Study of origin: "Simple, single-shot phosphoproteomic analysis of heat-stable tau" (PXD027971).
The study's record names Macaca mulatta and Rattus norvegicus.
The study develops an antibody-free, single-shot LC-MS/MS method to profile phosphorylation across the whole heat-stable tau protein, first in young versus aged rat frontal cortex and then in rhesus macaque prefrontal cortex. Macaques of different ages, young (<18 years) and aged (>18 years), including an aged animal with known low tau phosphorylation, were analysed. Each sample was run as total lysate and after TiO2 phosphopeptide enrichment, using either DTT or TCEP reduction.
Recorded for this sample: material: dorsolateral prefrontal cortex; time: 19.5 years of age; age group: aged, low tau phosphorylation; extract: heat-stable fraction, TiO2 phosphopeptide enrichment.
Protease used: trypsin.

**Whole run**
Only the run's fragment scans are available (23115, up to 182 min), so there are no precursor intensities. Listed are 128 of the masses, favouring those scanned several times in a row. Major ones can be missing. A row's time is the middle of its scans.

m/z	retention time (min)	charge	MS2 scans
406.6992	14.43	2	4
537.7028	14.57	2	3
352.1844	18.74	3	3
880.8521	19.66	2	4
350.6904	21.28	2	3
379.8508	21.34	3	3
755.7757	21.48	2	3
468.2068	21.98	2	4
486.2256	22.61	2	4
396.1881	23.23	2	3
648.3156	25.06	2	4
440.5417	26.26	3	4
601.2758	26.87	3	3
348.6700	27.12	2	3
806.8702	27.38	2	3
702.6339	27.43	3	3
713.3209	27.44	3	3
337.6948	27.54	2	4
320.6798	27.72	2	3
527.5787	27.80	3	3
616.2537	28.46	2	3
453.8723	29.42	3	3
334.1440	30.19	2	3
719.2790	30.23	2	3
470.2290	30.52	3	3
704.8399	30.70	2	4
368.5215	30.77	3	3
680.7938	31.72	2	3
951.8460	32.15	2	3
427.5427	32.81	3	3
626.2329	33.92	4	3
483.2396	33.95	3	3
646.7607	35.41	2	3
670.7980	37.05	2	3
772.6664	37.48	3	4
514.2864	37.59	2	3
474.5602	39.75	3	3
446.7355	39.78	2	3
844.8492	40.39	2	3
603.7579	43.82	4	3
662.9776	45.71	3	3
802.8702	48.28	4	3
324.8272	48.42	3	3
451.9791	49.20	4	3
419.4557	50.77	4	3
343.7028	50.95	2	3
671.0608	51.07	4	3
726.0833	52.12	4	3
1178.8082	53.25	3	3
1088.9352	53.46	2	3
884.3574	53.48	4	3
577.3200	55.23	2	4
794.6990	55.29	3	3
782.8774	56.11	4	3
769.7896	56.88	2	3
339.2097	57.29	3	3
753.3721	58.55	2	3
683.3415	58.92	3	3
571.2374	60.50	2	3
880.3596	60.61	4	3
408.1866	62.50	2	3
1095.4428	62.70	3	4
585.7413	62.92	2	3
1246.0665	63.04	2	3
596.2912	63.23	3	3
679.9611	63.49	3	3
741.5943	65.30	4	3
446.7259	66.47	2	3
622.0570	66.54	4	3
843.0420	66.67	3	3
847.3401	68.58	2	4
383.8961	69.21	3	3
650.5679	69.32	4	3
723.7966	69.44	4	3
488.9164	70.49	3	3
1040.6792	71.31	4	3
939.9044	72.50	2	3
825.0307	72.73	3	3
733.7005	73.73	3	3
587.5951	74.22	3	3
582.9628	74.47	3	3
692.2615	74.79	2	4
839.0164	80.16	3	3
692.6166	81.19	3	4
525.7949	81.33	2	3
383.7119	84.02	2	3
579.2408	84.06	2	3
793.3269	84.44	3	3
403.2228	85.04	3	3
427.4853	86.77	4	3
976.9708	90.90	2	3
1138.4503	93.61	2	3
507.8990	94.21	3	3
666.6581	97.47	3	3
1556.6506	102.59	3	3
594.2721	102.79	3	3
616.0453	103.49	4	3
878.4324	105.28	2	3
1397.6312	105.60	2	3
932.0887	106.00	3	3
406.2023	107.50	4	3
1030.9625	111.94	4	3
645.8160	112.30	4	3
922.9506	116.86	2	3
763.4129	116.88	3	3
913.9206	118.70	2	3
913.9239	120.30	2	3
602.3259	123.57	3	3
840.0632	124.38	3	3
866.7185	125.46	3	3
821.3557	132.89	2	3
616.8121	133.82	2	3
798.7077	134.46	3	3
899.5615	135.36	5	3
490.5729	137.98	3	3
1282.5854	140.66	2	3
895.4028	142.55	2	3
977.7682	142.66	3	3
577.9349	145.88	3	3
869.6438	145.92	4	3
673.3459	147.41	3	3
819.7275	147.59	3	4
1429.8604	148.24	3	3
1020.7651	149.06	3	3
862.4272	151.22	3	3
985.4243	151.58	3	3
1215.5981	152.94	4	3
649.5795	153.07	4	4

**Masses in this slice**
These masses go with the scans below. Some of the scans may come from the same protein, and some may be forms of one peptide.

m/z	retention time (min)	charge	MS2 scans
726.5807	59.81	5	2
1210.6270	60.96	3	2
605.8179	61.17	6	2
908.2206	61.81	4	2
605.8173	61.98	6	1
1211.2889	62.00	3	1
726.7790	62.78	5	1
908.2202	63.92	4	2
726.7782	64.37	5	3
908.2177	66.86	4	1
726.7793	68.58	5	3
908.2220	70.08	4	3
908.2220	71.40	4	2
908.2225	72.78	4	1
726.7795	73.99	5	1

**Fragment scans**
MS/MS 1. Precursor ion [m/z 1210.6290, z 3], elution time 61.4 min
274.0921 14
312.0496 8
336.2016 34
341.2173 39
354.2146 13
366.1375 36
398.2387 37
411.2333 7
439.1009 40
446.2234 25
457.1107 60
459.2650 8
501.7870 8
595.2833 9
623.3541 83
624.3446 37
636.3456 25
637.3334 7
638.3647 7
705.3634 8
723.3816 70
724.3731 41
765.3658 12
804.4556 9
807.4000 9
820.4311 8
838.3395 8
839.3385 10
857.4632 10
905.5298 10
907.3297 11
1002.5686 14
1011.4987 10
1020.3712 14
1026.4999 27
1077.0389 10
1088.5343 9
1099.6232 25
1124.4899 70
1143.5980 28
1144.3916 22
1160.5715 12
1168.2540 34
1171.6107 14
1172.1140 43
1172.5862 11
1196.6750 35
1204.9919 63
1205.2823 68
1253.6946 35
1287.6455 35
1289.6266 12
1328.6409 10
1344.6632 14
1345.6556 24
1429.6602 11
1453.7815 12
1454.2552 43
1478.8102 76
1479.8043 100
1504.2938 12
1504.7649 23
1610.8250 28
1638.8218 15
Potential peptides: {"KPQGPQSPPGNAQGPPQQGGN[+0.9840]KPQGPPPPGKPQGPPK": "35%", "KPQGPQSPPGNAQGPPQ[+0.9840]QGGNKPQGPPPPGKPQGPPK": "20%", "KPQGPQSPPGNAQGPPQQ[+0.9840]GGNKPQGPPPPGKPQGPPK": "15%", "KPQGPQSPPGNAQGPPQQGGNKPQ[+0.9840]GPPPPGKPQGPPK": "10%", "anything else": "20%"}
Same sequence; the site is what is uncertain.
Protein: Uncharacterized protein (LOC695018, A0A5F8A3D5)
Fragments explained for the leading candidate: 1479.80 is y15 isotope, 623.35 is y6, 1478.81 is y15, 723.38 is b7, 1172.11 is y24++, 1454.26 is y30++, 341.22 is y3, 398.24 is y4, 1196.68 is y12, 1253.69 is y13, 1287.65 is b13, 336.20 is b3-H2O, 1143.60 is y23++, 636.35 is b6, 1099.62 is y11, 1638.82 is y34++, 1002.57 is y10, 1344.66 is b14, 354.21 is b3, 905.53 is y9, 1088.53 is b11, 595.28 is int. PQGPQS, 705.36 is b7-H2O, 820.43 is b8, 501.79 is y10++, 411.23 is b4

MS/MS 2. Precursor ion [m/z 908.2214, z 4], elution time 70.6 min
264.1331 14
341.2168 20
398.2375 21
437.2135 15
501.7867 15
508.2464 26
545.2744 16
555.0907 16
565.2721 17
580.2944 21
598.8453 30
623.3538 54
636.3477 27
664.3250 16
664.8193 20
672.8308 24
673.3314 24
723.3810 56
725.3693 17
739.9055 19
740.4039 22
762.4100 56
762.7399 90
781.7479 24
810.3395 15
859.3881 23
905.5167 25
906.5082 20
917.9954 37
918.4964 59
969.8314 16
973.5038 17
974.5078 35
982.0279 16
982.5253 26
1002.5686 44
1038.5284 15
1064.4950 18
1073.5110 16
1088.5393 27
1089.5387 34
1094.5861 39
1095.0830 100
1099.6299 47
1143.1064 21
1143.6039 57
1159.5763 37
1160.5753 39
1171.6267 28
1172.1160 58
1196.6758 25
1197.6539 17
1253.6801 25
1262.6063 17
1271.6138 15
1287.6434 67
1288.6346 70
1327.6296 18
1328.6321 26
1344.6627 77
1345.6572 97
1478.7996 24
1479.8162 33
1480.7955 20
Potential peptides: {"KPQGPQSPPGNAQGPPQQGGNKPQGPPPPGKPQGPPK via the M+1 peak": "30%", "KPQGPQSPPGNAQGPPQQGGN[+0.9840]KPQGPPPPGKPQGPPK": "15%", "KPQGPQSPPGNAQGPPQ[+0.9840]QGGNKPQGPPPPGKPQGPPK": "15%", "KPQGPQSPPGN[+0.9840]AQGPPQQGGNKPQGPPPPGKPQGPPK": "10%", "anything else": "30%"}
Protein: Uncharacterized protein (LOC695018, A0A5F8A3D5), if the peptide is right
Fragments explained for the leading candidate: 1095.08 is y22++ isotope, 1345.66 is b14 isotope, 762.74 is y23+++ isotope, 1344.66 is b14, 1287.64 is b13, 918.50 is y19++ isotope, 1143.60 is y23++ isotope, 723.38 is b7, 762.41 is y23+++, 623.35 is y6, 1099.63 is y11, 1002.57 is y10, 1094.59 is y22++, 1160.58 is b12 isotope, 1159.58 is b12, 918.00 is y19++, 974.51 is b10, 1089.54 is b11 isotope, 598.85 is y12++, 1171.63 is y24++, 636.35 is b6, 1088.54 is b11, 508.25 is int. PQGPQ, 982.53 is y20++ isotope, 1328.63 is b14-NH3 isotope, 1196.68 is y12, 905.52 is y9, 1253.68 is y13, 673.33 is b14++ isotope, 1478.80 is y15, 672.83 is b14++, 740.40 is y15++ isotope, 1143.11 is y23++, 580.29 is b12++, 398.24 is y4, 341.22 is y3, 739.91 is y15++, 1327.63 is b14-NH3, 565.27 is int. PPGNAQ, 973.50 is y20-NH3++, 664.33 is b14-NH3++, 982.03 is y20++, 501.79 is y10++, 437.21 is int. PPGNA

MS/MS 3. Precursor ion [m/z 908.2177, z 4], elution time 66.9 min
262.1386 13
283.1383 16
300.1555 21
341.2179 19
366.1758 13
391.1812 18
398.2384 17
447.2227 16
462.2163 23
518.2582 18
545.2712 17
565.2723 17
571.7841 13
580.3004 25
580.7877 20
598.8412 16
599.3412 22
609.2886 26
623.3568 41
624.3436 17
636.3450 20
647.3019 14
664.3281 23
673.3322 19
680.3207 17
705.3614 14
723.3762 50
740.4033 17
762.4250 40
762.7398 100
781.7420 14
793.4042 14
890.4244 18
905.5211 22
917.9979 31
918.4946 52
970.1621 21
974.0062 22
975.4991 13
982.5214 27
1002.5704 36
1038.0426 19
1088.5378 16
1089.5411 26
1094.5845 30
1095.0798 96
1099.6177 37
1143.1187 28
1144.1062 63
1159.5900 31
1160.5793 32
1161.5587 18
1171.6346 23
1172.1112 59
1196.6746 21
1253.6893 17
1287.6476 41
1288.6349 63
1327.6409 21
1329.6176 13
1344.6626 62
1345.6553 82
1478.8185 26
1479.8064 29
Potential peptides: {"KPQGPQSPPGNAQGPPQQGGNKPQ[+0.9840]GPPPPGKPQGPPK": "65%", "KPQGPQSPPGNAQGPPQQGGN[+0.9840]KPQGPPPPGKPQGPPK": "10%", "KPQGPQSPPGNAQGPPQQ[+0.9840]GGNKPQGPPPPGKPQGPPK": "10%", "anything else": "15%"}
Same sequence; the site is what is uncertain.
Protein: Uncharacterized protein (LOC695018, A0A5F8A3D5)
Fragments explained for the leading candidate: 762.74 is y23+++, 1095.08 is y22++, 1345.66 is b14 isotope, 1344.66 is b14, 1172.11 is y24++, 918.49 is y19++, 723.38 is b7, 1287.65 is b13, 623.36 is y6, 1099.62 is y11, 1002.57 is y10, 1159.59 is b12, 1479.81 is y15, 982.52 is y20++, 580.30 is b12++, 664.33 is b14-NH3++, 974.01 is y20-NH3++, 599.34 is y12++ isotope, 905.52 is y9, 1196.67 is y12, 1327.64 is b14-NH3, 636.35 is b6, 1038.04 is y21-NH3++, 341.22 is y3, 398.24 is y4, 565.27 is int. PPGNAQ, 740.40 is y15++, 1253.69 is y13, 283.14 is int. PQG, 1088.54 is b11, 598.84 is y12++, 705.36 is b7-H2O, 781.74 is y24+++, 366.18 is int. PPGN, 571.78 is b12-NH3++

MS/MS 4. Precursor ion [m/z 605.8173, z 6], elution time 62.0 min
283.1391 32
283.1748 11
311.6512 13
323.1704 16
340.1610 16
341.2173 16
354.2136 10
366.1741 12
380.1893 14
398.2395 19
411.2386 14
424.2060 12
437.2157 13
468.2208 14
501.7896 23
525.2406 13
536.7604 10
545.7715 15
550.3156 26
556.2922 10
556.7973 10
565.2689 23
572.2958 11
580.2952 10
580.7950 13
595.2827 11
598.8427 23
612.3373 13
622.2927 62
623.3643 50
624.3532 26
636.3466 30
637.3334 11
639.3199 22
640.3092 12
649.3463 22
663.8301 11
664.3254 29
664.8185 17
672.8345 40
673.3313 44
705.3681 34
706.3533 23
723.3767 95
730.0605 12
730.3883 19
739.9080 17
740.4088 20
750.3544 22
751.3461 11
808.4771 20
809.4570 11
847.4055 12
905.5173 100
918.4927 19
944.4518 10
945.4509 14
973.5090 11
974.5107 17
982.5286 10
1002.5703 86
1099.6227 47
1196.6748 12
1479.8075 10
Potential peptides: {"KPQGPQSPPGNAQGPPQQGGNKPQ[+0.9840]GPPPPGKPQGPPK": "40%", "KPQGPQSPPGNAQGPPQQGGN[+0.9840]KPQGPPPPGKPQGPPK": "40%", "KPQGPQSPPGNAQGPPQQGGNKPQGPPPPGKPQGPPK via the M+1 peak": "10%"}
Protein: Uncharacterized protein (LOC695018, A0A5F8A3D5)
Fragments explained for the leading candidate: 905.52 is y9, 723.38 is b7, 1002.57 is y10, 1099.62 is y11, 673.33 is b14++ isotope, 672.83 is b14++, 705.37 is b7-H2O, 283.14 is int. PQG, 636.35 is b6, 664.33 is b14-NH3++, 550.32 is y11++, 501.79 is y10++, 706.35 is b7-NH3, 598.84 is y12++, 565.27 is int. PPGNAQ, 740.41 is y15++, 808.48 is y8, 730.39 is y22+++, 398.24 is y4, 918.49 is y19++, 974.51 is b10, 340.16 is int. PGNA, 323.17 is int. PPQ, 341.22 is y3, 411.24 is b4, 468.22 is int. PGNAQ, 580.80 is b12++ isotope, 525.24 is int. PGNAQG, 437.22 is int. PPGNA, 366.17 is int. PPGN, 1196.67 is y12, 283.17 is int. PGK, 663.83 is b14-H2O++, 595.28 is int. PQGPQS, 982.53 is y20++, 580.30 is b12++, 354.21 is b3, 1479.81 is y15

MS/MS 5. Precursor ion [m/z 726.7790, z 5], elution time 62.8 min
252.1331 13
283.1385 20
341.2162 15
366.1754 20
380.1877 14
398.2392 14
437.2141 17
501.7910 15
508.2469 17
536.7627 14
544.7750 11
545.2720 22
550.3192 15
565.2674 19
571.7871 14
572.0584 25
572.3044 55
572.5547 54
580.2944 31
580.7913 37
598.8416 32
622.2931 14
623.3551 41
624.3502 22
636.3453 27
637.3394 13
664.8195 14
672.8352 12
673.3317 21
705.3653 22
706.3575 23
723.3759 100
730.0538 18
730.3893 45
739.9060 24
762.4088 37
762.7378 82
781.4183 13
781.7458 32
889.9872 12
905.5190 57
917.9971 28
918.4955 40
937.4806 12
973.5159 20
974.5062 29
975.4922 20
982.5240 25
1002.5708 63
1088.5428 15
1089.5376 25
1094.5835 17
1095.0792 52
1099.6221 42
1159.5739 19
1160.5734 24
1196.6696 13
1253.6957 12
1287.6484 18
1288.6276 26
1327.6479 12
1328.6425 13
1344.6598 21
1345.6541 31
Potential peptides: {"KPQGPQSPPGNAQGPPQQGGN[+0.9840]KPQGPPPPGKPQGPPK": "60%", "KPQGPQSPPGNAQGPPQQGGNKPQGPPPPGKPQGPPK via the M+1 peak": "15%", "KPQGPQSPPGNAQGPPQQ[+0.9840]GGNKPQGPPPPGKPQGPPK": "10%"}
Protein: Uncharacterized protein (LOC695018, A0A5F8A3D5)
Fragments explained for the leading candidate: 723.38 is b7, 762.74 is y23+++, 1002.57 is y10, 905.52 is y9, 1095.08 is y22++, 730.39 is y22+++, 1099.62 is y11, 623.36 is y6, 918.50 is y19++, 580.79 is b12++ isotope, 598.84 is y12++, 781.75 is y24+++, 1345.65 is b14 isotope, 580.29 is b12++, 974.51 is b10, 636.35 is b6, 982.52 is y20++, 1160.57 is b12 isotope, 739.91 is y15++, 706.36 is b7-NH3, 705.37 is b7-H2O, 1344.66 is b14, 366.18 is int. PPGN, 283.14 is int. PQG, 1159.57 is b12, 1287.65 is b13, 437.21 is int. PPGNA, 508.25 is int. PQGPQ, 1088.54 is b11, 501.79 is y10++, 550.32 is y11++, 341.22 is y3, 571.79 is b12-NH3++, 398.24 is y4, 252.13 is int. PPG, 1196.67 is y12, 1328.64 is b14-NH3 isotope, 672.84 is b14++, 1253.70 is y13, 889.99 is y18++, 1327.65 is b14-NH3, 937.48 is y29+++, 544.78 is b11++

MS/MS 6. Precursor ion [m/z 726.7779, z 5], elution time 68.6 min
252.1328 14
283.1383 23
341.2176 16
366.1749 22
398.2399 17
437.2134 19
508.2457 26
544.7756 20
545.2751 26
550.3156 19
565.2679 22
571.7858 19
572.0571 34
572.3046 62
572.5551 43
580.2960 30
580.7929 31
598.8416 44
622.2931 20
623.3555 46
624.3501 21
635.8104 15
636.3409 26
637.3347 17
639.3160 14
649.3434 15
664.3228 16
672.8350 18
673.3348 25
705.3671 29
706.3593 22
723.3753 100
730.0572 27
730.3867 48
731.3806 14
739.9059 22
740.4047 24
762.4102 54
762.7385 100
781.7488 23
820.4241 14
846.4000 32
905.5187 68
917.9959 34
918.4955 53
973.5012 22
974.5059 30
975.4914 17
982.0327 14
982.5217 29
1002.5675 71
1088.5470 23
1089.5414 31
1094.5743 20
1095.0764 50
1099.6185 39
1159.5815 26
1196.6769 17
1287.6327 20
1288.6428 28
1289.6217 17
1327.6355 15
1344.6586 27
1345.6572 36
Potential peptides: {"KPQGPQSPPGNAQGPPQQGGN[+0.9840]KPQGPPPPGKPQGPPK": "35%", "KPQGPQSPPGNAQGPPQQGGNKPQGPPPPGKPQGPPK via the M+1 peak": "20%", "KPQGPQSPPGNAQGPPQQ[+0.9840]GGNKPQGPPPPGKPQGPPK": "15%", "KPQGPQSPPGNAQGPPQ[+0.9840]QGGNKPQGPPPPGKPQGPPK": "10%", "anything else": "20%"}
Protein: Uncharacterized protein (LOC695018, A0A5F8A3D5)
Fragments explained for the leading candidate: 723.38 is b7, 762.74 is y23+++, 1002.57 is y10, 905.52 is y9, 918.50 is y19++, 1095.08 is y22++, 730.39 is y22+++, 623.36 is y6, 598.84 is y12++, 1099.62 is y11, 1345.66 is b14 isotope, 580.79 is b12++ isotope, 1089.54 is b11 isotope, 580.30 is b12++, 974.51 is b10, 982.52 is y20++, 705.37 is b7-H2O, 1288.64 is b13 isotope, 1344.66 is b14, 1159.58 is b12, 545.28 is b11++ isotope, 636.34 is b6, 673.33 is b14++ isotope, 740.40 is y15++ isotope, 781.75 is y24+++, 283.14 is int. PQG, 1088.55 is b11, 739.91 is y15++, 706.36 is b7-NH3, 565.27 is int. PPGNAQ, 366.17 is int. PPGN, 544.78 is b11++, 1287.63 is b13, 437.21 is int. PPGNA, 550.32 is y11++, 571.79 is b12-NH3++, 672.84 is b14++, 398.24 is y4, 1196.68 is y12, 341.22 is y3, 664.32 is b14-NH3++, 635.81 is b13-NH3++, 1327.64 is b14-NH3, 820.42 is b8, 252.13 is int. PPG

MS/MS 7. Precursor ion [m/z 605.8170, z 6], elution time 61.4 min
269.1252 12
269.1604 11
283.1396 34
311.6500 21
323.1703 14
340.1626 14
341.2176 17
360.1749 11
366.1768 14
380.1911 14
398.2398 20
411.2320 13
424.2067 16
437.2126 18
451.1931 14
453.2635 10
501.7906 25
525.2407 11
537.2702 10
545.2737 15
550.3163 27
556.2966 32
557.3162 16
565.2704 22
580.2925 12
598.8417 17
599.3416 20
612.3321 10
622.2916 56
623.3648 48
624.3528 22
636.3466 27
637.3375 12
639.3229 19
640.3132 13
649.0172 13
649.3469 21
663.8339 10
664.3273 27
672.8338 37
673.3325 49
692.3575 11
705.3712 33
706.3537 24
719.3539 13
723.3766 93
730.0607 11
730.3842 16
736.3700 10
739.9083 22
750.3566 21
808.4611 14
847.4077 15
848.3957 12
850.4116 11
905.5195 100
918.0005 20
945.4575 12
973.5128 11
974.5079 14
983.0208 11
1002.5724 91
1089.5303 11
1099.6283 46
Potential peptides: {"KPQGPQSPPGN[+0.9840]AQGPPQQGGNKPQGPPPPGKPQGPPK": "45%", "KPQGPQSPPGNAQGPPQQGGNKPQGPPPPGKPQGPPK via the M+1 peak": "30%", "KPQGPQSPPGNAQGPPQQ[+0.9840]GGNKPQGPPPPGKPQGPPK": "5%", "anything else": "20%"}
Protein: Uncharacterized protein (LOC695018, A0A5F8A3D5), if the peptide is right
Fragments explained for the leading candidate: 905.52 is y9, 723.38 is b7, 1002.57 is y10, 673.33 is b14++, 1099.63 is y11, 283.14 is int. PQG, 705.37 is b7-H2O, 636.35 is b6, 550.32 is y11++, 664.33 is b14-H2O++, 501.79 is y10++, 706.35 is b7-NH3, 565.27 is int. PPQQGG, 739.91 is y15++, 398.24 is y4, 599.34 is y12++ isotope, 918.00 is y19++, 598.84 is y12++, 341.22 is y3, 545.27 is b11++, 808.46 is y8, 323.17 is int. PPQ, 974.51 is b10, 380.19 is int. PQGP, 411.23 is b4, 730.06 is y22+++, 1089.53 is b11, 973.51 is y20-NH3++, 453.26 is y9++, 612.33 is y19+++

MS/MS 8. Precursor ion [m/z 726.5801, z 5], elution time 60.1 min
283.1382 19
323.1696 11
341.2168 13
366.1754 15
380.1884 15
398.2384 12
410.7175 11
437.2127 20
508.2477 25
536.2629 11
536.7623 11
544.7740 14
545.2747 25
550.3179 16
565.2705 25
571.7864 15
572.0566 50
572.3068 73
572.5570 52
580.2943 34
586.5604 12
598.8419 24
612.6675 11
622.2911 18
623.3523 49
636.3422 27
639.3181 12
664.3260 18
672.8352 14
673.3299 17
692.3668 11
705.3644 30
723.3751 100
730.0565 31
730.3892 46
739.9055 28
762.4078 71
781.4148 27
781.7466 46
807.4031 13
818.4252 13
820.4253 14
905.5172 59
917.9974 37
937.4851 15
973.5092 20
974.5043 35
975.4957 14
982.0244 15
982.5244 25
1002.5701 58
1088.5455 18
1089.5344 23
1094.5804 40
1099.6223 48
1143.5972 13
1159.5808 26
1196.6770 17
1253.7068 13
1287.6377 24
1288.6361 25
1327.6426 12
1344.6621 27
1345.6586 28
Potential peptides: {"KPQGPQSPPGNAQGPPQQGGNKPQGPPPPGKPQGPPK": "99%"}
Protein: Uncharacterized protein (LOC695018, A0A5F8A3D5)
Peaks accounted for: 723.38 is b7, 762.41 is y23+++, 905.52 is y9, 1002.57 is y10, 623.35 is y6, 1099.62 is y11, 730.39 is y22+++ isotope, 781.75 is y24+++ isotope, 1094.58 is y22++, 918.00 is y19++, 974.50 is b10, 580.29 is b12++, 730.06 is y22+++, 705.36 is b7-H2O, 739.91 is y15++, 1345.66 is b14 isotope, 636.34 is b6, 781.41 is y24+++, 1344.66 is b14, 1159.58 is b12, 565.27 is int. PPGNAQ, 982.52 is y20++ isotope, 508.25 is int. PQGPQ, 1288.64 is b13 isotope, 598.84 is y12++, 1287.64 is b13, 973.51 is y20-NH3++, 437.21 is int. PPGNA, 283.14 is int. PQG, 1088.55 is b11, 664.33 is b14-NH3++, 1196.68 is y12, 550.32 is y11++, 380.19 is int. PQGP, 366.18 is int. PPGN, 982.02 is y20++, 571.79 is b12-NH3++, 544.77 is b11++, 672.84 is b14++, 820.43 is b8, 341.22 is y3, 1253.71 is y13, 1327.64 is b14-NH3, 398.24 is y4, 323.17 is int. PPQ, 536.76 is b11-NH3++ isotope, 536.26 is b11-NH3++, 410.72 is b8++

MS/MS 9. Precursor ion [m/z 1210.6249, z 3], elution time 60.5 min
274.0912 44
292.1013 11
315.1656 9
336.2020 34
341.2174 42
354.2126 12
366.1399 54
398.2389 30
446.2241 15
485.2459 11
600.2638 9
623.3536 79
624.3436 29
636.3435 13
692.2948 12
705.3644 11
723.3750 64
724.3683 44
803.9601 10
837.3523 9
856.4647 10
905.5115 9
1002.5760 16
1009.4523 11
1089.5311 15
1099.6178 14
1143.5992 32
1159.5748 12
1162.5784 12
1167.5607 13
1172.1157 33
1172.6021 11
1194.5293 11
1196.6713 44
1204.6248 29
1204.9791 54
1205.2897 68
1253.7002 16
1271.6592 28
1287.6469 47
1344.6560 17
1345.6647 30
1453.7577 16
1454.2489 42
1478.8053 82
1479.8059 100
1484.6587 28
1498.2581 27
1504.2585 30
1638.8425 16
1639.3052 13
Potential peptides: {"KPQGPQSPPGNAQGPPQQGGN[+0.9840]KPQGPPPPGKPQGPPK": "45%", "KPQGPQSPPGNAQGPPQ[+0.9840]QGGNKPQGPPPPGKPQGPPK": "20%", "KPQGPQSPPGNAQGPPQQ[+0.9840]GGNKPQGPPPPGKPQGPPK": "20%", "anything else": "15%"}
Same sequence; the site is what is uncertain.
Protein: Uncharacterized protein (LOC695018, A0A5F8A3D5)
Fragments explained for the leading candidate: 1479.81 is y15 isotope, 1478.81 is y15, 623.35 is y6, 723.38 is b7, 1287.65 is b13, 1196.67 is y12, 1454.25 is y30++, 341.22 is y3, 336.20 is b3-H2O, 1172.12 is y24++, 1143.60 is y23++, 398.24 is y4, 1504.26 is b31++, 1204.62 is parent-H2O+++, 1271.66 is y26++, 1344.66 is b14, 1002.58 is y10, 1638.84 is y34++, 1253.70 is y13, 1099.62 is y11, 636.34 is b6, 1159.57 is b12, 354.21 is b3, 705.36 is b7-H2O, 803.96 is y16++, 905.51 is y9

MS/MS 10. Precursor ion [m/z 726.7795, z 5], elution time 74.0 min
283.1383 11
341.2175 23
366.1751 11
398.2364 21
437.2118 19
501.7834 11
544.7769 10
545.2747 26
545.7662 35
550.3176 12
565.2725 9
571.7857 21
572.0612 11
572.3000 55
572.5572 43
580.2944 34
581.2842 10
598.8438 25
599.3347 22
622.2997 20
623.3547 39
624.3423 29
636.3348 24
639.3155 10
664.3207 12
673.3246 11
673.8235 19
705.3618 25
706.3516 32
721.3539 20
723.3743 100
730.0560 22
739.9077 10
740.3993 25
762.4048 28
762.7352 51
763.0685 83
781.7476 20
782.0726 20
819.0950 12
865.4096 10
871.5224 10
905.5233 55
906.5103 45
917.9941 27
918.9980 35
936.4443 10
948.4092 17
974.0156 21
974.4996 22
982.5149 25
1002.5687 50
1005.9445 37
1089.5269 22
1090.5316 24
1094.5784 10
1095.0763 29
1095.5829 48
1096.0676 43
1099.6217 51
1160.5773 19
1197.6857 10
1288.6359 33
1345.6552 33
Relative to scan 8, this peptide measures about 1.00 Da heavier. The peaks in common include that scan's y11, y11++, y12++, y15++, y19++, y22++, y22+++ and y23+++. Shifted by that mass, divided by the ion's charge: scan 8's b11 to 1089.53, b11++ to 545.27, b12 to 1160.58, b13 to 1288.64, b14 to 1345.66.
Potential peptides: {"KPQGPQSPPGN[+0.9840]AQGPPQQGGNKPQGPPPPGKPQGPPK": "80%", "KPQGPQSPPGNAQ[+0.9840]GPPQQGGNKPQGPPPPGKPQGPPK": "5%", "anything else": "15%"}
Same sequence; the site is what is uncertain.
Protein: Uncharacterized protein (LOC695018, A0A5F8A3D5)
Fragments explained for the leading candidate: 723.37 is b7, 763.07 is y23+++ 2nd isotope, 905.52 is y9, 762.74 is y23+++ isotope, 1099.62 is y11, 1002.57 is y10, 623.35 is y6, 1345.66 is b14, 1288.64 is b13, 706.35 is b7-NH3, 762.40 is y23+++, 917.99 is y19++, 545.27 is b11++, 598.84 is y12++, 705.36 is b7-H2O, 1090.53 is b11 isotope, 636.33 is b6, 341.22 is y3, 730.06 is y22+++, 974.50 is b10, 1089.53 is b11, 571.79 is b12-H2O++, 398.24 is y4, 1160.58 is b12, 673.82 is b14++ isotope, 664.32 is b14-H2O++, 550.32 is y11++, 673.32 is b14++, 283.14 is int. PQG, 501.78 is y10++, 1094.58 is y22++, 739.91 is y15++, 565.27 is int. PPQQGG

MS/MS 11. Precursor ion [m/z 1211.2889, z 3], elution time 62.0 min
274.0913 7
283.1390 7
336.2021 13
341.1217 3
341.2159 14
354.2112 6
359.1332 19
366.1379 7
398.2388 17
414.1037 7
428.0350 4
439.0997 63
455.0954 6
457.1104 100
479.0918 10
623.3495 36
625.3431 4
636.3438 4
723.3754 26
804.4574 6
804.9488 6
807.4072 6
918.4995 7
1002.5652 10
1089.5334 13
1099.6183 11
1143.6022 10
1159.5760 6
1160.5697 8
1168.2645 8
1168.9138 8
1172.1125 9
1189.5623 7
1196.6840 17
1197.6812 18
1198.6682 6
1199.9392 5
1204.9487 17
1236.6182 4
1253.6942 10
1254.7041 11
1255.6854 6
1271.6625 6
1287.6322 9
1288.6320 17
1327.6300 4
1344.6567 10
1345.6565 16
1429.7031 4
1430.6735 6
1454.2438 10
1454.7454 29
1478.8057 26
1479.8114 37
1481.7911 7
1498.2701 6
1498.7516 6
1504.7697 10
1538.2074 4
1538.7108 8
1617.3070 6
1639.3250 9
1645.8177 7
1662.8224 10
Potential peptides: {"KPQGPQSPPGNAQGPPQQGGN[+0.9840]KPQGPPPPGKPQGPPK via the M+2 peak": "60%", "KPQGPQSPPGNAQGPPQQGGNKPQ[+0.9840]GPPPPGKPQGPPK via the M+2 peak": "15%", "KPQGPQSPPGNAQGPPQ[+0.9840]QGGNKPQGPPPPGKPQGPPK via the M+2 peak": "5%", "KPQGPQSPPGNAQGPPQQ[+0.9840]GGNKPQGPPPPGKPQGPPK via the M+2 peak": "5%"}
Protein: Uncharacterized protein (LOC695018, A0A5F8A3D5)
Fragments explained for the leading candidate: 1479.81 is y15 isotope, 623.35 is y6, 1454.75 is y30++ isotope, 723.38 is b7, 1478.81 is y15, 1197.68 is y12 isotope, 398.24 is y4, 1288.63 is b13 isotope, 1196.68 is y12, 1204.95 is parent-NH3+++, 1345.66 is b14 isotope, 341.22 is y3, 336.20 is b3-H2O, 1254.70 is y13 isotope, 1099.62 is y11, 1143.60 is y23++, 1253.69 is y13, 1454.24 is y30++, 1344.66 is b14, 1002.57 is y10, 1287.63 is b13, 1172.11 is y24++, 1160.57 is b12 isotope, 918.50 is y19++, 283.14 is int. PQG, 1271.66 is y26++, 1159.58 is b12, 354.21 is b3, 1327.63 is b14-NH3, 636.34 is b6

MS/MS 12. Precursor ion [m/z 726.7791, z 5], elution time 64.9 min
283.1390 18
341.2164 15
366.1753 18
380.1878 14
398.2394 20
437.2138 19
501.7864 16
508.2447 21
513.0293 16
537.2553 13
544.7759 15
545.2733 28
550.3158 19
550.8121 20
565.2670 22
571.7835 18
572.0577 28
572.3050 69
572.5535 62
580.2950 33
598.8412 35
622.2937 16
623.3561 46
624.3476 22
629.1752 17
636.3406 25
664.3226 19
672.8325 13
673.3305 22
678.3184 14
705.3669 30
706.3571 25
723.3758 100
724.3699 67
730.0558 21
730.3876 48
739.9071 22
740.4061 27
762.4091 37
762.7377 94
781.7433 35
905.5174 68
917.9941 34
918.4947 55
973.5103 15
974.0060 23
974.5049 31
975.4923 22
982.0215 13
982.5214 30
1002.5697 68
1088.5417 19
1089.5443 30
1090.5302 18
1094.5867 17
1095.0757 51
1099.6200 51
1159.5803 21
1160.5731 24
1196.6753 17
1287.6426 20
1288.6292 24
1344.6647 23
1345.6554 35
Potential peptides: {"KPQGPQSPPGNAQGPPQQGGNKPQGPPPPGKPQGPPK via the M+1 peak": "30%", "KPQGPQSPPGNAQGPPQQGGN[+0.9840]KPQGPPPPGKPQGPPK": "30%", "KPQGPQSPPGNAQGPPQQ[+0.9840]GGNKPQGPPPPGKPQGPPK": "10%", "KPQGPQSPPGNAQGPPQ[+0.9840]QGGNKPQGPPPPGKPQGPPK": "5%", "anything else": "25%"}
Protein: Uncharacterized protein (LOC695018, A0A5F8A3D5), if the peptide is right
Fragments explained for the leading candidate: 723.38 is b7, 762.74 is y23+++ isotope, 905.52 is y9, 1002.57 is y10, 918.49 is y19++ isotope, 1099.62 is y11, 730.39 is y22+++ isotope, 623.36 is y6, 762.41 is y23+++, 598.84 is y12++, 917.99 is y19++, 580.30 is b12++, 974.50 is b10, 705.37 is b7-H2O, 1089.54 is b11 isotope, 982.52 is y20++ isotope, 545.27 is b11++ isotope, 740.41 is y15++ isotope, 636.34 is b6, 706.36 is b7-NH3, 974.01 is y20-NH3++ isotope, 1344.66 is b14, 739.91 is y15++, 673.33 is b14++ isotope, 565.27 is int. PPGNAQ, 1159.58 is b12, 730.06 is y22+++, 550.81 is y11++ isotope, 1287.64 is b13, 398.24 is y4, 664.32 is b14-NH3++, 437.21 is int. PPGNA, 1088.54 is b11, 550.32 is y11++, 366.18 is int. PPGN, 283.14 is int. PQG, 571.78 is b12-NH3++, 1094.59 is y22++, 1196.68 is y12, 501.79 is y10++, 341.22 is y3, 973.51 is y20-NH3++, 544.78 is b11++, 982.02 is y20++, 672.83 is b14++

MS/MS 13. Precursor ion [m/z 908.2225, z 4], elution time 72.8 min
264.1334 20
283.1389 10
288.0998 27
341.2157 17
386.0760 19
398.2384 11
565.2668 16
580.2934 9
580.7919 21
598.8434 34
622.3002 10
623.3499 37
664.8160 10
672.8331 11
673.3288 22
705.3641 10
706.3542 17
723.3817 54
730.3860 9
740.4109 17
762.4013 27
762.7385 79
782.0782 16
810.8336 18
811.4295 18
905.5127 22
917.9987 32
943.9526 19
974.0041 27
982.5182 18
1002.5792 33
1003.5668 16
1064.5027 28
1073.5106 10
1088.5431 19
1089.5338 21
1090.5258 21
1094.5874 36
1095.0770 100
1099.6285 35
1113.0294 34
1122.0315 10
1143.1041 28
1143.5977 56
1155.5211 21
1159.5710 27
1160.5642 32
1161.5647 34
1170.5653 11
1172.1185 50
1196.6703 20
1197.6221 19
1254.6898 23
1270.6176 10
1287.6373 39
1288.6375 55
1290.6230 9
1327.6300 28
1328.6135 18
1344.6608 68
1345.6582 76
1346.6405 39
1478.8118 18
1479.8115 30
Relative to scan 8, the neutral mass is about 1.00 Da heavier. Recurring here: scan 8's y4, y6, y9, y10, y11, y12, y12++ and y19++. Moved by the same mass, divided by the ion's charge: scan 8's y20++ to 982.52, y22++ to 1095.08, y22+++ to 730.39, y23+++ to 762.74.
Potential peptides: {"KPQGPQSPPGNAQGPPQQ[+0.9840]GGNKPQGPPPPGKPQGPPK": "55%", "KPQGPQSPPGNAQGPPQQGGNKPQGPPPPGKPQGPPK via the M+1 peak": "10%", "KPQGPQSPPGNAQGPPQ[+0.9840]QGGNKPQGPPPPGKPQGPPK": "5%", "KPQGPQSPPGNAQGPPQQGGN[+0.9840]KPQGPPPPGKPQGPPK": "5%", "anything else": "25%"}
Protein: Uncharacterized protein (LOC695018, A0A5F8A3D5), if the peptide is right
Fragments explained for the leading candidate: 1095.08 is y22++, 762.74 is y23+++, 1345.66 is b14 isotope, 1344.66 is b14, 1143.60 is y23++, 1288.64 is b13 isotope, 723.38 is b7, 1172.12 is y24++, 1287.64 is b13, 623.35 is y6, 1099.63 is y11, 598.84 is y12++, 1161.56 is b12 2nd isotope, 1002.58 is y10, 918.00 is y19++, 1160.56 is b12 isotope, 1479.81 is y15 isotope, 1327.63 is b14-NH3, 1159.57 is b12, 974.00 is y20-NH3++, 905.51 is y9, 1196.67 is y12, 1088.54 is b11, 982.52 is y20++, 1478.81 is y15, 706.35 is b7-NH3, 341.22 is y3, 565.27 is int. PPGNAQ, 398.24 is y4, 672.83 is b14++, 283.14 is int. PQG, 705.36 is b7-H2O, 1270.62 is b13-NH3, 580.29 is b12++, 730.39 is y22+++

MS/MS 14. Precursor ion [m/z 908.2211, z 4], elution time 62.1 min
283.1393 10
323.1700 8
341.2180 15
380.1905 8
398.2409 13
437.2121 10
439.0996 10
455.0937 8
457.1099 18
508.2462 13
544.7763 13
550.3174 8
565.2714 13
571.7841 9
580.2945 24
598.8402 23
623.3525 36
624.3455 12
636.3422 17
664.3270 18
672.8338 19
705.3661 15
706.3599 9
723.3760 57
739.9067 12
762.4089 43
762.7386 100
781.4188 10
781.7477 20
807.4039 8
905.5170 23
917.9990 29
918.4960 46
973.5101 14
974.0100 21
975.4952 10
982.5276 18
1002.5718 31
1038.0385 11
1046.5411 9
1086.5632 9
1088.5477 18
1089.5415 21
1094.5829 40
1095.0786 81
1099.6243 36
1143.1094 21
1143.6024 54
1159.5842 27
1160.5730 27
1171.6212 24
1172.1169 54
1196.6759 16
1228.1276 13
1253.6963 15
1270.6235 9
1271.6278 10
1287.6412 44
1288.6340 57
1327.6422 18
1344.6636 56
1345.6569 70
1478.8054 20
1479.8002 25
Potential peptides: {"KPQGPQSPPGNAQGPPQQGGNKPQGPPPPGKPQGPPK via the M+1 peak": "25%", "KPQGPQSPPGNAQGPPQQGGN[+0.9840]KPQGPPPPGKPQGPPK": "25%", "KPQGPQSPPGNAQGPPQQ[+0.9840]GGNKPQGPPPPGKPQGPPK": "25%", "KPQGPQSPPGNAQGPPQ[+0.9840]QGGNKPQGPPPPGKPQGPPK": "5%", "anything else": "20%"}
Protein: Uncharacterized protein (LOC695018, A0A5F8A3D5)
Fragments explained for the leading candidate: 762.74 is y23+++ isotope, 1095.08 is y22++ isotope, 1345.66 is b14 isotope, 723.38 is b7, 1288.63 is b13 isotope, 1344.66 is b14, 1143.60 is y23++ isotope, 1172.12 is y24++ isotope, 918.50 is y19++ isotope, 1287.64 is b13, 762.41 is y23+++, 1094.58 is y22++, 623.35 is y6, 1099.62 is y11, 1002.57 is y10, 918.00 is y19++, 1159.58 is b12, 1479.80 is y15 isotope, 1171.62 is y24++, 580.29 is b12++, 905.52 is y9, 598.84 is y12++, 1089.54 is b11 isotope, 974.01 is y20-NH3++ isotope, 1143.11 is y23++, 1478.81 is y15, 781.75 is y24+++ isotope, 672.83 is b14++, 664.33 is b14-NH3++, 1088.55 is b11, 1327.64 is b14-NH3, 636.34 is b6, 1196.68 is y12, 1253.70 is y13, 705.37 is b7-H2O, 341.22 is y3, 973.51 is y20-NH3++, 544.78 is b11++, 565.27 is int. PPGNAQ, 398.24 is y4, 739.91 is y15++, 781.42 is y24+++, 283.14 is int. PQG, 437.21 is int. PPGNA, 1271.63 is b13-NH3 isotope, 1270.62 is b13-NH3, 571.78 is b12-NH3++, 380.19 is int. PQGP, 323.17 is int. PPQ, 550.32 is y11++

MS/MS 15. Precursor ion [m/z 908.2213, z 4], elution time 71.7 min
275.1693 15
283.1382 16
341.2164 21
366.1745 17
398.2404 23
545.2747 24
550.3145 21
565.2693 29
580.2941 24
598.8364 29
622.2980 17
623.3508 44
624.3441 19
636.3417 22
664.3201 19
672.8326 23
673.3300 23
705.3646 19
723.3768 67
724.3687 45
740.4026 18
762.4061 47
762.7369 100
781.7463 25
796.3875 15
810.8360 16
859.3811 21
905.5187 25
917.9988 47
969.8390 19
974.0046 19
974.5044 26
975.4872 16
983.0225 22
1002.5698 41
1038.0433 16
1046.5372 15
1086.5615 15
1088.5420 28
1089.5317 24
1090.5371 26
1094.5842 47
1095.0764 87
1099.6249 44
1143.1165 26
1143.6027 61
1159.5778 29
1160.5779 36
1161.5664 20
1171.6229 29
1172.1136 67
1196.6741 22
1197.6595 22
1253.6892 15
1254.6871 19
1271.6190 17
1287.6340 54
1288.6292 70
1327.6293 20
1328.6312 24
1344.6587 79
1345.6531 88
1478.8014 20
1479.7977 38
Potential peptides: {"KPQGPQSPPGNAQGPPQQGGNKPQGPPPPGKPQGPPK via the M+1 peak": "25%", "KPQGPQSPPGNAQGPPQ[+0.9840]QGGNKPQGPPPPGKPQGPPK": "20%", "KPQGPQSPPGNAQGPPQQGGNKPQ[+0.9840]GPPPPGKPQGPPK": "20%", "KPQGPQSPPGNAQGPPQQ[+0.9840]GGNKPQGPPPPGKPQGPPK": "20%", "anything else": "15%"}
Protein: Uncharacterized protein (LOC695018, A0A5F8A3D5)
Fragments explained for the leading candidate: 762.74 is y23+++ isotope, 1345.65 is b14 isotope, 1095.08 is y22++ isotope, 1344.66 is b14, 1288.63 is b13 isotope, 723.38 is b7, 1287.63 is b13, 762.41 is y23+++, 1094.58 is y22++, 918.00 is y19++, 1099.62 is y11, 623.35 is y6, 1002.57 is y10, 1479.80 is y15 isotope, 1160.58 is b12 isotope, 1171.62 is y24++, 598.84 is y12++, 1159.58 is b12, 565.27 is int. PPGNAQ, 1088.54 is b11, 974.50 is b10, 1143.12 is y23++, 905.52 is y9, 580.29 is b12++, 1328.63 is b14-NH3 isotope, 398.24 is y4, 673.33 is b14++ isotope, 672.83 is b14++, 636.34 is b6, 1196.67 is y12, 341.22 is y3, 550.31 is y11++, 1478.80 is y15, 1327.63 is b14-NH3, 705.36 is b7-H2O, 664.32 is b14-NH3++, 1254.69 is y13 isotope, 366.17 is int. PPGN, 283.14 is int. PQG, 1253.69 is y13

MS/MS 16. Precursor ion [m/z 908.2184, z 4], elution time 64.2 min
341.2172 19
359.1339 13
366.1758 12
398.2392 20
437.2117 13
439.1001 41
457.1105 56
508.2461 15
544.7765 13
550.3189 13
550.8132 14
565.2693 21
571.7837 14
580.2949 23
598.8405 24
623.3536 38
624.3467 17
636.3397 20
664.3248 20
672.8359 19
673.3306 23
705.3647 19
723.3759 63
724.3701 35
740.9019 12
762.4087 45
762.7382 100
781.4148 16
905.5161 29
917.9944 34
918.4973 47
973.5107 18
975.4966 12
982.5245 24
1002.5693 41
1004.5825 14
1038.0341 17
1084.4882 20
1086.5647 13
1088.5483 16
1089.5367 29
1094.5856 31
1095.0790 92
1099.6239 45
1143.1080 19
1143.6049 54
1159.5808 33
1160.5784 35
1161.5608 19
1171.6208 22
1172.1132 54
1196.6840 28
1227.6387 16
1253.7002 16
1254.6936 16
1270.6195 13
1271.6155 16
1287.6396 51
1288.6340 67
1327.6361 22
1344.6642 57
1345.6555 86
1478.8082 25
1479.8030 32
Potential peptides: {"KPQGPQSPPGNAQGPPQQGGN[+0.9840]KPQGPPPPGKPQGPPK": "40%", "KPQGPQSPPGNAQGPPQQ[+0.9840]GGNKPQGPPPPGKPQGPPK": "25%", "KPQGPQSPPGNAQGPPQQGGNKPQ[+0.9840]GPPPPGKPQGPPK": "15%", "KPQGPQSPPGNAQGPPQ[+0.9840]QGGNKPQGPPPPGKPQGPPK": "5%"}
Same sequence; the site is what is uncertain.
Protein: Uncharacterized protein (LOC695018, A0A5F8A3D5)
Fragments explained for the leading candidate: 762.74 is y23+++, 1095.08 is y22++, 1288.63 is b13 isotope, 723.38 is b7, 1344.66 is b14, 1172.11 is y24++, 1143.60 is y23++, 1287.64 is b13, 918.50 is y19++, 1099.62 is y11, 1002.57 is y10, 623.35 is y6, 1160.58 is b12 isotope, 1159.58 is b12, 1479.80 is y15 isotope, 905.52 is y9, 1196.68 is y12, 1478.81 is y15, 982.52 is y20++, 598.84 is y12++, 580.29 is b12++, 1327.64 is b14-NH3, 565.27 is int. PPGNAQ, 398.24 is y4, 636.34 is b6, 664.32 is b14-NH3++, 341.22 is y3, 705.36 is b7-H2O, 672.84 is b14++, 1038.03 is y21-NH3++, 1254.69 is y13 isotope, 1227.64 is y25-NH3++, 1088.55 is b11, 1271.62 is b13-NH3 isotope, 1253.70 is y13, 571.78 is b12-NH3++, 1270.62 is b13-NH3, 1086.56 is y22-NH3++, 437.21 is int. PPGNA, 550.32 is y11++, 544.78 is b11++, 366.18 is int. PPGN

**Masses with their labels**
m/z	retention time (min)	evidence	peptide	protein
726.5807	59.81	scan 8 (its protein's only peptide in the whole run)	KPQGPQSPPGNAQGPPQQGGNKPQGPPPPGKPQGPPK	Uncharacterized protein (A0A5F8A3D5) (rests on one peptide)
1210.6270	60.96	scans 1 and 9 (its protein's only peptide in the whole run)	KPQGPQSPPGNAQGPPQQGGN[+0.9840]KPQGPPPPGKPQGPPK (site uncertain)	Uncharacterized protein (A0A5F8A3D5) (rests on one peptide)
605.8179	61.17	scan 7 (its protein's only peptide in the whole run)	KPQGPQSPPGN[+0.9840]AQGPPQQGGNKPQGPPPPGKPQGPPK (only a guess)	Uncharacterized protein (A0A5F8A3D5), if the peptide is right (rests on one peptide)
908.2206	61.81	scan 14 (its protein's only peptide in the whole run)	KPQGPQSPPGNAQGPPQQGGNKPQGPPPPGKPQGPPK via the M+1 peak (modification uncertain)	Uncharacterized protein (A0A5F8A3D5) (rests on one peptide)
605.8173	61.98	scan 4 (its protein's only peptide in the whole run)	KPQGPQSPPGNAQGPPQQGGNKPQ[+0.9840]GPPPPGKPQGPPK (modification uncertain)	Uncharacterized protein (A0A5F8A3D5) (rests on one peptide)
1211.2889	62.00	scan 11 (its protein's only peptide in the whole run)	KPQGPQSPPGNAQGPPQQGGN[+0.9840]KPQGPPPPGKPQGPPK via the M+2 peak (uncertain)	Uncharacterized protein (A0A5F8A3D5) (rests on one peptide)
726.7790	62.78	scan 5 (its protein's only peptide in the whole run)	KPQGPQSPPGNAQGPPQQGGN[+0.9840]KPQGPPPPGKPQGPPK (modification uncertain)	Uncharacterized protein (A0A5F8A3D5) (rests on one peptide)
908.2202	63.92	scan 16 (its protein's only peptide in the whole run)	KPQGPQSPPGNAQGPPQQGGN[+0.9840]KPQGPPPPGKPQGPPK (site uncertain)	Uncharacterized protein (A0A5F8A3D5) (rests on one peptide)
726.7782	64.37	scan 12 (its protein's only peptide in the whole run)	KPQGPQSPPGNAQGPPQQGGNKPQGPPPPGKPQGPPK via the M+1 peak (only a guess)	Uncharacterized protein (A0A5F8A3D5), if the peptide is right (rests on one peptide)
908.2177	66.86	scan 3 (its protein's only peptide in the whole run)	KPQGPQSPPGNAQGPPQQGGNKPQ[+0.9840]GPPPPGKPQGPPK (site uncertain)	Uncharacterized protein (A0A5F8A3D5) (rests on one peptide)
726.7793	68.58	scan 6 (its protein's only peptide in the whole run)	KPQGPQSPPGNAQGPPQQGGN[+0.9840]KPQGPPPPGKPQGPPK (modification uncertain)	Uncharacterized protein (A0A5F8A3D5) (rests on one peptide)
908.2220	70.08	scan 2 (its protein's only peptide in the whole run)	KPQGPQSPPGNAQGPPQQGGNKPQGPPPPGKPQGPPK via the M+1 peak (only a guess)	Uncharacterized protein (A0A5F8A3D5), if the peptide is right (rests on one peptide)
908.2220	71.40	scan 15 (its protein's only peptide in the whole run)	KPQGPQSPPGNAQGPPQQGGNKPQGPPPPGKPQGPPK via the M+1 peak (modification uncertain)	Uncharacterized protein (A0A5F8A3D5) (rests on one peptide)
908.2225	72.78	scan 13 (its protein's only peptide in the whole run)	KPQGPQSPPGNAQGPPQQ[+0.9840]GGNKPQGPPPPGKPQGPPK (uncertain)	Uncharacterized protein (A0A5F8A3D5), if the peptide is right (rests on one peptide)
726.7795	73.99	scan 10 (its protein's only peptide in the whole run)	KPQGPQSPPGN[+0.9840]AQGPPQQGGNKPQGPPPPGKPQGPPK (site uncertain)	Uncharacterized protein (A0A5F8A3D5) (rests on one peptide)